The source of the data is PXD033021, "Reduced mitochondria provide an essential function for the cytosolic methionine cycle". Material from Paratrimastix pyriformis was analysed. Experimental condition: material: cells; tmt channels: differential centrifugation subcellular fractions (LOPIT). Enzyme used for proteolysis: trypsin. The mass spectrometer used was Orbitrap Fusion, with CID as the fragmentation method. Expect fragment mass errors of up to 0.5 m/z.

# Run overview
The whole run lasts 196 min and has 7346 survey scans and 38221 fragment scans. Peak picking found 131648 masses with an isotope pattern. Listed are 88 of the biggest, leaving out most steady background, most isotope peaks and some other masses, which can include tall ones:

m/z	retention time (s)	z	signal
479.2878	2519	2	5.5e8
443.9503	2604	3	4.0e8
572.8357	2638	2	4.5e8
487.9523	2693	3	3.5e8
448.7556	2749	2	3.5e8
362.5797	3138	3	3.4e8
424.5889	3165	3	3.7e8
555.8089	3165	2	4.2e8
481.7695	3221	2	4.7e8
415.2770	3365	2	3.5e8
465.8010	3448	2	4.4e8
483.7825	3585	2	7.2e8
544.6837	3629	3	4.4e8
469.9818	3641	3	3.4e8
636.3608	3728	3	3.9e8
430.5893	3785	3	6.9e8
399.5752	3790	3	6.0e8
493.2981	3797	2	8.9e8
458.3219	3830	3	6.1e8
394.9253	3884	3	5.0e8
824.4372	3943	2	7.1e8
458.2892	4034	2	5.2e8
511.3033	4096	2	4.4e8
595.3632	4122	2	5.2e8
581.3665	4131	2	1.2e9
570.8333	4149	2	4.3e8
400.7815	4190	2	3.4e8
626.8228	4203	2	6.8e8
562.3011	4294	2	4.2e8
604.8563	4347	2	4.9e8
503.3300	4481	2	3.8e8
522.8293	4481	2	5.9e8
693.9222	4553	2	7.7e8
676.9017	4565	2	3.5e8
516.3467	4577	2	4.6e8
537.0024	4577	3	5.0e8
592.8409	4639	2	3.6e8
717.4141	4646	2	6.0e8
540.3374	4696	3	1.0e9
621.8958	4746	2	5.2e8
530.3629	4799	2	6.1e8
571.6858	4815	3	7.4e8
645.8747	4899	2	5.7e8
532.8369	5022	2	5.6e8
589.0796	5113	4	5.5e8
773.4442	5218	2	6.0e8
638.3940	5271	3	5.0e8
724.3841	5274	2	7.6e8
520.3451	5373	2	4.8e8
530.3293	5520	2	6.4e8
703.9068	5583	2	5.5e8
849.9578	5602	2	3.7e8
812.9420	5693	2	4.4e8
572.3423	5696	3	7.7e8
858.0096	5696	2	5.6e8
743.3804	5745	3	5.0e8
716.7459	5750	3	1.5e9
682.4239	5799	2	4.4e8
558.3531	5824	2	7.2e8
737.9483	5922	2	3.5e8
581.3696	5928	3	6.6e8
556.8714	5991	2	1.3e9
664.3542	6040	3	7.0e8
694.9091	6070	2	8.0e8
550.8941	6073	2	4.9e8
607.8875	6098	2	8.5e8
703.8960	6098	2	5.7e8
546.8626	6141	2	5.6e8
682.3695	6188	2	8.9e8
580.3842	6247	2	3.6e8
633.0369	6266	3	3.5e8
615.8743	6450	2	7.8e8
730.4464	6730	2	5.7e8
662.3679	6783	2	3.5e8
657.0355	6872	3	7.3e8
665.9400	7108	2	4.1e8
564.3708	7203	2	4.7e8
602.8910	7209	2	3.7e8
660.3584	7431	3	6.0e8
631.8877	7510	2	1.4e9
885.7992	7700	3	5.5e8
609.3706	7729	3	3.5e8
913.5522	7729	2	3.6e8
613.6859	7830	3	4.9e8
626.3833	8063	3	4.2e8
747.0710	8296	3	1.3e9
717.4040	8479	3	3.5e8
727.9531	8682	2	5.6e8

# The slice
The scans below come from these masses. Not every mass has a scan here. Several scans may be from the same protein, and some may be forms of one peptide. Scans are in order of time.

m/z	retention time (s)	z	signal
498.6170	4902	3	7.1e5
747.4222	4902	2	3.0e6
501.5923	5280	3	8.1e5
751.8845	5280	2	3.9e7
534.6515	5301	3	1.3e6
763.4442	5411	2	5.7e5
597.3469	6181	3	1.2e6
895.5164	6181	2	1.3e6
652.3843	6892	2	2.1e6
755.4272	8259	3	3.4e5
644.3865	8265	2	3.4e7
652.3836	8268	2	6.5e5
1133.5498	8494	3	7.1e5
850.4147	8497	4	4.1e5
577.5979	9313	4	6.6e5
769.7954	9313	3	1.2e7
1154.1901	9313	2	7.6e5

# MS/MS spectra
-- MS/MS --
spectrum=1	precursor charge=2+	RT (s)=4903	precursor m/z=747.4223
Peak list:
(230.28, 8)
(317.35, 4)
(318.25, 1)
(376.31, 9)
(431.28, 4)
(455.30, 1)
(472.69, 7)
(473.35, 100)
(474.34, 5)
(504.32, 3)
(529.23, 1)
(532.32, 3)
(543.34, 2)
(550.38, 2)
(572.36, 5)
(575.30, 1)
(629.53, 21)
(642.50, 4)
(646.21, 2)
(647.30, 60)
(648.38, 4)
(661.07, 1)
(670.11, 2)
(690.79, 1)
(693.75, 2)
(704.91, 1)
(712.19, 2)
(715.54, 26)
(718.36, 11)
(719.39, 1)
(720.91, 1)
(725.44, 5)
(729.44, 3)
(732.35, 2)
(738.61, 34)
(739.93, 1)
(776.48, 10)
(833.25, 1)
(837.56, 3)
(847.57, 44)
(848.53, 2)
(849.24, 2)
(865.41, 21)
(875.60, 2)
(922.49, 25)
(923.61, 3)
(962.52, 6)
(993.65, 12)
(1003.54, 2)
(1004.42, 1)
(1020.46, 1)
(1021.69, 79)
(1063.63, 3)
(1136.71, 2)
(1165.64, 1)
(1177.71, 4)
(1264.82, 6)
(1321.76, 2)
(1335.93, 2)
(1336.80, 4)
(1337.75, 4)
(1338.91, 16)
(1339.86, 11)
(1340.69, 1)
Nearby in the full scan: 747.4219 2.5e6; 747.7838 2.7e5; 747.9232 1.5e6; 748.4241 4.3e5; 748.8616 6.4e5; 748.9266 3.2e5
Matched peaks: y1 376.31, y2 473.35, y3 572.36, y4 629.53, y5 776.48, y6 847.57, y7 962.52, y8 1063.63, y9 1177.71, b1 317.35, b2 431.28, b3 532.32, b4 647.30, b5 718.36, b6 865.41, b7 922.49, b8 1021.69, b8-H2O 1003.54, a3 504.32, prec-H2O^2 738.61, y2 13C 474.34, b4 13C 648.38, b5 13C 719.39, y6 13C 848.53, b7 13C 923.61
Sequence: [TMT6plex]-SNTDAFGVPK[TMT6plex]
Probability: 0.99
Also possible: none
From: Transcription elongation factor (PAPYR_3573, A0ABQ8ULX8)

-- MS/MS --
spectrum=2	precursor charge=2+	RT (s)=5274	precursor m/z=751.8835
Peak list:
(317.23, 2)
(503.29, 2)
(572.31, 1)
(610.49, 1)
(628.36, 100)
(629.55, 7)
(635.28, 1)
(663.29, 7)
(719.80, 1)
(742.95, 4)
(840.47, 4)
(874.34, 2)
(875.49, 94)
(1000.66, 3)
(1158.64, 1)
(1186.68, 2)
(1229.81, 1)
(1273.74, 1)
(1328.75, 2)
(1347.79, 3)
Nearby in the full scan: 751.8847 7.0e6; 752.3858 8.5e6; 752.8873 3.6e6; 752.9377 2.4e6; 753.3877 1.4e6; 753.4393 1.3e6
Matched peaks: y6 628.36, y8 840.47, y9 1000.66, y10 1186.68, b1 317.23, b2 503.29, b3 663.29, b5 875.49, b8 1158.64, b10 1328.75, y6-H2O 610.49, a3 635.28, prec-H2O^2 742.95, y6 13C 629.55
Sequence: [TMT6plex]-SWC[Carbamidomethyl]PDPSVAVR
Probability: 0.99
Also possible: none
From: E3 ubiquitin-protein ligase HERC2 (PAPYR_6903, A0ABQ8UH86)

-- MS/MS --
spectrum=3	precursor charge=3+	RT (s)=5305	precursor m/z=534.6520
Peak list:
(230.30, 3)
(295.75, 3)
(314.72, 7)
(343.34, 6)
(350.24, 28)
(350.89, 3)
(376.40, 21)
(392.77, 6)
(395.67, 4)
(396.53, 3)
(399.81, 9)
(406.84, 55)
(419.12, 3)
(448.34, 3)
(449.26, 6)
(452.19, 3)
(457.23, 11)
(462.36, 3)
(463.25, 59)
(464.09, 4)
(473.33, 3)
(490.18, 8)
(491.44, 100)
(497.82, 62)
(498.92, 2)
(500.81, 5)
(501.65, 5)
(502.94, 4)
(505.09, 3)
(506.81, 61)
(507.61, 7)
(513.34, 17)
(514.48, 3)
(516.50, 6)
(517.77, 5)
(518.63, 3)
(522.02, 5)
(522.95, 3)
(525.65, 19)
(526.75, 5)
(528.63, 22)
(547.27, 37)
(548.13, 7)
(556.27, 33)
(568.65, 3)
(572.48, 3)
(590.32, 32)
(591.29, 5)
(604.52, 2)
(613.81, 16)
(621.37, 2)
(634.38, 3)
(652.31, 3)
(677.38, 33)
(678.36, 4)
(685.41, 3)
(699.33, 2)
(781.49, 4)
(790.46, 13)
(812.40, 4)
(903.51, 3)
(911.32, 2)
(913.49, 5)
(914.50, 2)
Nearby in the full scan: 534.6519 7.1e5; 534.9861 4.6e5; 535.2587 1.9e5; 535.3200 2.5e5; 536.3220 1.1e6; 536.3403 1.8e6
Matched peaks: y1 376.40, y2 491.44, y3 590.32, y4 677.38, y5 790.46, y6 903.51, b4 699.33, b4^2 350.24, b5 812.40, b5^2 406.84, b6^2 463.25, b7^2 506.81, b8^2 556.27, b7-H2O^2 497.82, b8-H2O^2 547.27, b9^2 or y9^2 613.81, prec-H2O^3 528.63, y3 13C 591.29, y4 13C 678.36
Sequence: [TMT6plex]-FHNALLSVDK[TMT6plex]
Probability: 0.99
Also possible: none
From: E3 ubiquitin-protein ligase HERC2 (PAPYR_6903, A0ABQ8UH86)

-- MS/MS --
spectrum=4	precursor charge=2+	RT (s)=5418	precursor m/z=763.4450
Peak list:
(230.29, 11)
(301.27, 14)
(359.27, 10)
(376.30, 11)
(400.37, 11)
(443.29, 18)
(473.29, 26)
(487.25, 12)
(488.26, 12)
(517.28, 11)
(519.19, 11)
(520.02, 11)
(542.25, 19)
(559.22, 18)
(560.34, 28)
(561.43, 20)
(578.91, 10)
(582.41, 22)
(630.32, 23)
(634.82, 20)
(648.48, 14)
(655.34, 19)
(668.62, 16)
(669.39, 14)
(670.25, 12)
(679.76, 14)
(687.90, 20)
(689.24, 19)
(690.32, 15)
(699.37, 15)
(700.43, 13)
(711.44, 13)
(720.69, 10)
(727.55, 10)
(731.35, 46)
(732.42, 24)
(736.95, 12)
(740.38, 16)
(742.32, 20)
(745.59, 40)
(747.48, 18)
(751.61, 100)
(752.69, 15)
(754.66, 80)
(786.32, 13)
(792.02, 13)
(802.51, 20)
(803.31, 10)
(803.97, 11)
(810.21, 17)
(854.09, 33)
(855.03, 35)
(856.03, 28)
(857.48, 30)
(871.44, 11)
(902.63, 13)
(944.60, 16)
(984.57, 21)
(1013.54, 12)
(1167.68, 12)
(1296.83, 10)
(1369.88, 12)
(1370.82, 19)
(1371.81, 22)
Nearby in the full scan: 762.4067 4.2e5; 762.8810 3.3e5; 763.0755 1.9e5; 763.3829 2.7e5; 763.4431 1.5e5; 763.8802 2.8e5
Matched peaks: y6 582.41, y8 740.38, y9 871.44, y10 984.57, b1 301.27, b3 443.29, b4 542.25, b5 655.34, b6 786.32, b7 857.48, b8 944.60, prec-H2O^2 754.66
Sequence: [TMT6plex]-AAAVLMASPPAAAR
Probability: 0.60
Also possible: none
From: Transcription elongation factor (PAPYR_3573, A0ABQ8ULX8), if the peptide is right

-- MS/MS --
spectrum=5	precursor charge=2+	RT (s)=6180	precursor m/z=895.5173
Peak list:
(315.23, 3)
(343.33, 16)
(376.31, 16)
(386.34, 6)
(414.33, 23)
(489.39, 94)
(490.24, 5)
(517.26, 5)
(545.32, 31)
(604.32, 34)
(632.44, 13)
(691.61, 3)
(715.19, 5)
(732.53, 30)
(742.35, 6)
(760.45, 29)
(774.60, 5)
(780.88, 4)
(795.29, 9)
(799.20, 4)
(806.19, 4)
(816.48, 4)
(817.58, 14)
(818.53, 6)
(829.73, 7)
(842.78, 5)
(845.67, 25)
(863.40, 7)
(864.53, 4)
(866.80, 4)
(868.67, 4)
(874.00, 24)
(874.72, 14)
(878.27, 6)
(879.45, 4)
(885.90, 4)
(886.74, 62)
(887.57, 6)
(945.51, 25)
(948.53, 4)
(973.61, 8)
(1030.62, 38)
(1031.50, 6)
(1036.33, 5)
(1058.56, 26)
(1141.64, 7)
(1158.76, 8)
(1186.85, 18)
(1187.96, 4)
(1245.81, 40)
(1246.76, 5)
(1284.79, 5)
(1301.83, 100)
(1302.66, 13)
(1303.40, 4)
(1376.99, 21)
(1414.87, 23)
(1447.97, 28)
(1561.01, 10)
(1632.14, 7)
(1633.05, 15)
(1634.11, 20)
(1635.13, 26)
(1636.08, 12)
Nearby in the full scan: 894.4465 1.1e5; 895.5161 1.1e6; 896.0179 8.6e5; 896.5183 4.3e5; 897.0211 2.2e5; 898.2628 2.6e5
Matched peaks: y1 376.31, y2 489.39, y3 604.32, y4 732.53, y5 845.67, y6 973.61, y7 1030.62, y8 1158.76, y9 1245.81, y10 1376.99, y11 1447.97, b1 343.33, b2 414.33, b3 545.32, b4 632.44, b5 760.45, b6 817.58, b7 945.51, b8 1058.56, b9 1186.85, b10 1301.83, b11 1414.87, y8-NH3 1141.64, b5-H2O 742.35, b10-NH3 1284.79, a1 315.23, a2 386.34, a3 517.26, prec-H2O^2 886.74, y2 13C 490.24, b6 13C 818.53, y7 13C 1031.50, b9 13C 1187.96, y9 13C 1246.76, b10 13C 1302.66
Sequence: [TMT6plex]-LAMSQGQLQDLK[TMT6plex]
Probability: 0.99
Also possible: none
From: Spindle assembly abnormal protein 6 (PAPYR_1052, A0ABQ8UTF6)

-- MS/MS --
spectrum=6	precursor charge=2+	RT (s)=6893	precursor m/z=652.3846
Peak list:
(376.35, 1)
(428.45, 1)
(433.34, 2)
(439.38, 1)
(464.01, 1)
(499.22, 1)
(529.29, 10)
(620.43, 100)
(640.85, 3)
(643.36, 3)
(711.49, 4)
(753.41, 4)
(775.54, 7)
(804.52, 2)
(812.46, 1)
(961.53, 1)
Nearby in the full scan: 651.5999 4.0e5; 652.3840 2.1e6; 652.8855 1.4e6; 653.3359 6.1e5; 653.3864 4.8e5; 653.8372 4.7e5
Matched peaks: y7 775.54, b3 529.29, b6 812.46, prec-H2O^2 643.36
Sequence: [TMT6plex]-LADGLLGLM[Oxidation]R
Probability: 0.90
Also possible: none
From: E3 ubiquitin-protein ligase HERC2 (PAPYR_6903, A0ABQ8UH86)

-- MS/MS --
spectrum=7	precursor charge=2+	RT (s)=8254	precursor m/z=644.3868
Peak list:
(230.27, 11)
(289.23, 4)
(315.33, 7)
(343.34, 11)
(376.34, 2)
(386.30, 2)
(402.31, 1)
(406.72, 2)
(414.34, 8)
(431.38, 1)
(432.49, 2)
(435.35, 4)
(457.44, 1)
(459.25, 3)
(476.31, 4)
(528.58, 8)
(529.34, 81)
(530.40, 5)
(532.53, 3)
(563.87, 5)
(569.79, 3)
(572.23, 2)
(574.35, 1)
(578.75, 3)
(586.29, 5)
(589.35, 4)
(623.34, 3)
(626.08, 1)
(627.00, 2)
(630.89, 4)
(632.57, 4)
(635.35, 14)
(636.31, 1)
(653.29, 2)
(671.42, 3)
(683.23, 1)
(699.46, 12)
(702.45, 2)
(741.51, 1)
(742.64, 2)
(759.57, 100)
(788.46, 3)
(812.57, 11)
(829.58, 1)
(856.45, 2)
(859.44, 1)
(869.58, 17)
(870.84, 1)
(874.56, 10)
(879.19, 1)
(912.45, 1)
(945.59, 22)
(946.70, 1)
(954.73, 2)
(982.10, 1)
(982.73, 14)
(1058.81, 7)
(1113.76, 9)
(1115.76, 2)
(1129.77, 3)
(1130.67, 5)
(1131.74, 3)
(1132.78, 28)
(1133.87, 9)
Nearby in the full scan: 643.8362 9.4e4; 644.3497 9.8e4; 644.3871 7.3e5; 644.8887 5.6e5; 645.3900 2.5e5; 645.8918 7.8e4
Compared with scan 6, this peptide measures about 16.00 Da lighter. The peaks in common include scan 6's b3 and b6. Shifted by that mass: scan 6's y7 to 759.57.
Matched peaks: y4 476.31, y5 589.35, y7 759.57, y8 874.56, y9 945.59, b1 343.34, b2 414.34, b3 529.34, b4 586.29, b5 699.46, b6 812.57, b7 869.58, b8 982.73, b9 1113.76, y2-NH3 289.23, y4-NH3 459.25, y8-H2O 856.45, a1 315.33, a5 671.42, prec-H2O^2 635.35, b3 13C 530.40, y9 13C 946.70
Sequence: [TMT6plex]-LADGLLGLMR
Probability: 0.99
Also possible: none
From: E3 ubiquitin-protein ligase HERC2 (PAPYR_6903, A0ABQ8UH86)

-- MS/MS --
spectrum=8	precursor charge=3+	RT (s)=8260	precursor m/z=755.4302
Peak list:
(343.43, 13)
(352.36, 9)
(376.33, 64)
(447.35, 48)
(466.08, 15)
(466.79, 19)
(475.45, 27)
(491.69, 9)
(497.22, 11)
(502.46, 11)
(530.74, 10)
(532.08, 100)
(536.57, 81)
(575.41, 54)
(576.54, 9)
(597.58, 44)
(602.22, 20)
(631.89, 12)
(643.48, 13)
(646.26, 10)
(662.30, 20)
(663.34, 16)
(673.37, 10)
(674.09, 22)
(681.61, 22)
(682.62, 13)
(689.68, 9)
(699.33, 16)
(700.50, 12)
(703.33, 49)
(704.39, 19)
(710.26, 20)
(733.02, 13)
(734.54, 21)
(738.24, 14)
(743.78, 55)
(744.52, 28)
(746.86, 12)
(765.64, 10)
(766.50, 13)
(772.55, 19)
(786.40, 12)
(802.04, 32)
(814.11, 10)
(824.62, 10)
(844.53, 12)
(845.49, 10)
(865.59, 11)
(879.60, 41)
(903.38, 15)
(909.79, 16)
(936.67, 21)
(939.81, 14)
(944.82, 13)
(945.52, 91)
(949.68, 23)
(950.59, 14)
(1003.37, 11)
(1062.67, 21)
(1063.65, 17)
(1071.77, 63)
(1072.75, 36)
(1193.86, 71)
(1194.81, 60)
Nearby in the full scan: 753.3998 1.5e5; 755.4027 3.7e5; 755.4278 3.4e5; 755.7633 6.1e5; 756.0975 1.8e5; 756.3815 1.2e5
Matched peaks: y1 376.33, y2 447.35, y3 575.41, y4 703.33, y4^2 352.36, y8 1071.77, y8^2 536.57, y9^2 602.22, b7 949.68, b8 1062.67, b8^2 532.08, b9^2 597.58, b11^2 681.61, b15^2 909.79, b13-H2O^2 772.55, y3 13C 576.54, y4 13C 704.39, b7 13C 950.59, b8 13C 1063.65, y8 13C 1072.75
Sequence: [TMT6plex]-GEALVSYLMPASIQQAK[TMT6plex]
Probability: 0.99
Also possible: none
From: Transcription elongation factor (PAPYR_3573, A0ABQ8ULX8)

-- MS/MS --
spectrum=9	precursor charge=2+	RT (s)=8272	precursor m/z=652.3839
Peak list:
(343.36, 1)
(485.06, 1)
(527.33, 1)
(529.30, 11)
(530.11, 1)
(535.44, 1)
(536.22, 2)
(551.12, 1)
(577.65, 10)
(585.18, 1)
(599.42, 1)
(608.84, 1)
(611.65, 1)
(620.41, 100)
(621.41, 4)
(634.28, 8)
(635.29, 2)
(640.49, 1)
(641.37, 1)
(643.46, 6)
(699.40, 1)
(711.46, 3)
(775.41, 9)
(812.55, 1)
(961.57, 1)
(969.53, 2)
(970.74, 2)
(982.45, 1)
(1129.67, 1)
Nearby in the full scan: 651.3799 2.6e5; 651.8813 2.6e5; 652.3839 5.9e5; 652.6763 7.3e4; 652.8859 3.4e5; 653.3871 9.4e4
Same precursor as scan 6, but 23 min later. The peaks in common include scan 6's b3, b6 and y7.
Matched peaks: y7 775.41, b3 529.30, b5 699.40, b6 812.55, b9 1129.67, prec-H2O^2 643.46, b3 13C 530.11
Sequence: [TMT6plex]-LADGLLGLM[Oxidation]R
Probability: 0.90
Also possible: none
From: E3 ubiquitin-protein ligase HERC2 (PAPYR_6903, A0ABQ8UH86)

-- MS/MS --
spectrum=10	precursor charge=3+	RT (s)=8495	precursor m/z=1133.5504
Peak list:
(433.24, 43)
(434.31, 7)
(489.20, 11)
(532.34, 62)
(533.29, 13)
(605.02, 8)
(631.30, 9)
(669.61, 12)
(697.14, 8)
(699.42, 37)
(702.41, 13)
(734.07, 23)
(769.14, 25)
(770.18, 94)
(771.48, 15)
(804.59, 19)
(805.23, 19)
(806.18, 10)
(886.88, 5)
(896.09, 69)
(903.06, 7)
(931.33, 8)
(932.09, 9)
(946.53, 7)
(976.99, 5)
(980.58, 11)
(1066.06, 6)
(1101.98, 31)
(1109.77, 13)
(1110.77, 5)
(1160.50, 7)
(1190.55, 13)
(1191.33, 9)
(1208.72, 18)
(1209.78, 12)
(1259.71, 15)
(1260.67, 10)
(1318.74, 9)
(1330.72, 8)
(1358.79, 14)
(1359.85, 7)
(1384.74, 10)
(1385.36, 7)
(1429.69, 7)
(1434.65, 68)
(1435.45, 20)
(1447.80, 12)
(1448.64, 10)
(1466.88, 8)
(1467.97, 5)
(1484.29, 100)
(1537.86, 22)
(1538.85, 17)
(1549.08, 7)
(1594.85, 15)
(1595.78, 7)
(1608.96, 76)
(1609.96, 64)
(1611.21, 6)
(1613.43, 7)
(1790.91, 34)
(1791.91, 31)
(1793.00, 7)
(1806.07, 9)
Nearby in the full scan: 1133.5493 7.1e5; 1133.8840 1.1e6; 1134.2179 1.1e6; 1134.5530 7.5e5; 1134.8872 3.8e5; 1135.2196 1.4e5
Matched peaks: y3 433.24, y4 532.34, y5 631.30, y6 702.41, y8 946.53, y10 1190.55, y11 1318.74, y12 1447.80, y13 1594.85, y15 1790.91, y15^2 896.09, y16^2 931.33, b3 489.20, b5 699.42, b8 980.58, b9 1109.77, b10 1208.72, b10^2 605.02, b11^2 669.61, b12 1466.88, b12^2 734.07, b13 1537.86, b14 1608.96, b14^2 805.23, b16^2 903.06, b24^2 1384.74, b25^2 1434.65, y12-H2O 1429.69, y15-H2O^2 886.88, y3 13C 434.31, y4 13C 533.29, b9 13C 1110.77, b10 13C 1209.78, y12 13C 1448.64, b12 13C 1467.97, b13 13C 1538.85, y13 13C 1595.78, b14 13C 1609.96, y15 13C 1791.91
Sequence: [TMT6plex]-GSDPIAPIEVEEAAPVFEQDEDEAVVEER
Probability: 0.99
Also possible: none
From: Transcription elongation factor (PAPYR_3573, A0ABQ8ULX8)

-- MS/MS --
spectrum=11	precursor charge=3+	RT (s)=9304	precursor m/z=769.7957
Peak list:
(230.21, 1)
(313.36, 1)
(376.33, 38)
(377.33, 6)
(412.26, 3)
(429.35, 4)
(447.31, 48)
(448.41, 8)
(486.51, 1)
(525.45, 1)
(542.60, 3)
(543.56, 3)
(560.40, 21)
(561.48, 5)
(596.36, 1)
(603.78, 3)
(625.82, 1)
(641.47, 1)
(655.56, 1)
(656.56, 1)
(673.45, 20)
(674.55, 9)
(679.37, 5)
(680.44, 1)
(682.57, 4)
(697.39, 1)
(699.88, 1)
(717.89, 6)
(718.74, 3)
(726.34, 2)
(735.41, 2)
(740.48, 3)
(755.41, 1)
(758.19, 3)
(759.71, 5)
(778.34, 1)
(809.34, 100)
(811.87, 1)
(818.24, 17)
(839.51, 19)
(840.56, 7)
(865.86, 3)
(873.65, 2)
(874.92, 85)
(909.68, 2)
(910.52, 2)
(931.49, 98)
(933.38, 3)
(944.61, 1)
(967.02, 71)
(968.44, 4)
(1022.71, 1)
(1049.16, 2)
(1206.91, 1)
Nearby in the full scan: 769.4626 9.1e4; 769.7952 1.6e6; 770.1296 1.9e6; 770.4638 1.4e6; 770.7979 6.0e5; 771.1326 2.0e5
Matched peaks: y1 376.33, y2 447.31, y3 560.40, y4 673.45, y6 873.65, b6 740.48, b7 839.51, b12^2 682.57, b13^2 717.89, b15^2 818.24, b16^2 874.92, b17^2 931.49, b18^2 967.02, y2-H2O 429.35, b15-H2O^2 809.34, y1 13C 377.33, y2 13C 448.41, y3 13C 561.48, y4 13C 674.55, b7 13C 840.56
Sequence: [TMT6plex]-AGPDAVVPAQDLATVLLAK[TMT6plex]
Probability: 0.99
Also possible: none
From: E3 ubiquitin-protein ligase HERC2 (PAPYR_6903, A0ABQ8UH86)

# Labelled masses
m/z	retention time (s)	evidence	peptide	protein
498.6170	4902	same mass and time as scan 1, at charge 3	[TMT6plex]-SNTDAFGVPK[TMT6plex]	Transcription elongation factor (A0ABQ8ULX8)
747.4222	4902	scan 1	[TMT6plex]-SNTDAFGVPK[TMT6plex]	Transcription elongation factor (A0ABQ8ULX8)
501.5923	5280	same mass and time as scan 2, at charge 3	[TMT6plex]-SWC[Carbamidomethyl]PDPSVAVR	E3 ubiquitin-protein ligase HERC2 (A0ABQ8UH86)
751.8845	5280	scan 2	[TMT6plex]-SWC[Carbamidomethyl]PDPSVAVR	E3 ubiquitin-protein ligase HERC2 (A0ABQ8UH86)
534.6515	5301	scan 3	[TMT6plex]-FHNALLSVDK[TMT6plex]	E3 ubiquitin-protein ligase HERC2 (A0ABQ8UH86)
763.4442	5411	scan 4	[TMT6plex]-AAAVLMASPPAAAR (uncertain)	Transcription elongation factor (A0ABQ8ULX8), if the peptide is right
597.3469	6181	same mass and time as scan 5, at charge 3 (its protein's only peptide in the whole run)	[TMT6plex]-LAMSQGQLQDLK[TMT6plex]	Spindle assembly abnormal protein 6 (A0ABQ8UTF6) (rests on one peptide)
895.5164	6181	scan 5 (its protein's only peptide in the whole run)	[TMT6plex]-LAMSQGQLQDLK[TMT6plex]	Spindle assembly abnormal protein 6 (A0ABQ8UTF6) (rests on one peptide)
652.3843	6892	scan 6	[TMT6plex]-LADGLLGLM[Oxidation]R	E3 ubiquitin-protein ligase HERC2 (A0ABQ8UH86)
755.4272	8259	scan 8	[TMT6plex]-GEALVSYLMPASIQQAK[TMT6plex]	Transcription elongation factor (A0ABQ8ULX8)
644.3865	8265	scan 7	[TMT6plex]-LADGLLGLMR	E3 ubiquitin-protein ligase HERC2 (A0ABQ8UH86)
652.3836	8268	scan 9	[TMT6plex]-LADGLLGLM[Oxidation]R	E3 ubiquitin-protein ligase HERC2 (A0ABQ8UH86)
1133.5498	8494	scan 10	[TMT6plex]-GSDPIAPIEVEEAAPVFEQDEDEAVVEER	Transcription elongation factor (A0ABQ8ULX8)
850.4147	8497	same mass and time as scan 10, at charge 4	[TMT6plex]-GSDPIAPIEVEEAAPVFEQDEDEAVVEER	Transcription elongation factor (A0ABQ8ULX8)
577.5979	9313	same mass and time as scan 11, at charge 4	[TMT6plex]-AGPDAVVPAQDLATVLLAK[TMT6plex]	E3 ubiquitin-protein ligase HERC2 (A0ABQ8UH86)
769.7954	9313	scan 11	[TMT6plex]-AGPDAVVPAQDLATVLLAK[TMT6plex]	E3 ubiquitin-protein ligase HERC2 (A0ABQ8UH86)
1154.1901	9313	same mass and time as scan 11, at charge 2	[TMT6plex]-AGPDAVVPAQDLATVLLAK[TMT6plex]	E3 ubiquitin-protein ligase HERC2 (A0ABQ8UH86)

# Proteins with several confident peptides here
- Scans 1, 8 and 10: 3 peptides of Transcription elongation factor (PAPYR_3573, A0ABQ8ULX8). These scans cover residues 3-31, 79-88 and 141-157 of its 593 residues. Scan 4 may belong here too.
- Scans 2, 3, 6, 7, 9 and 11: 4 peptides of E3 ubiquitin-protein ligase HERC2 (PAPYR_6903, A0ABQ8UH86). These scans cover residues 93-102, 132-142, 149-167 and 231-240 of its 4214 residues.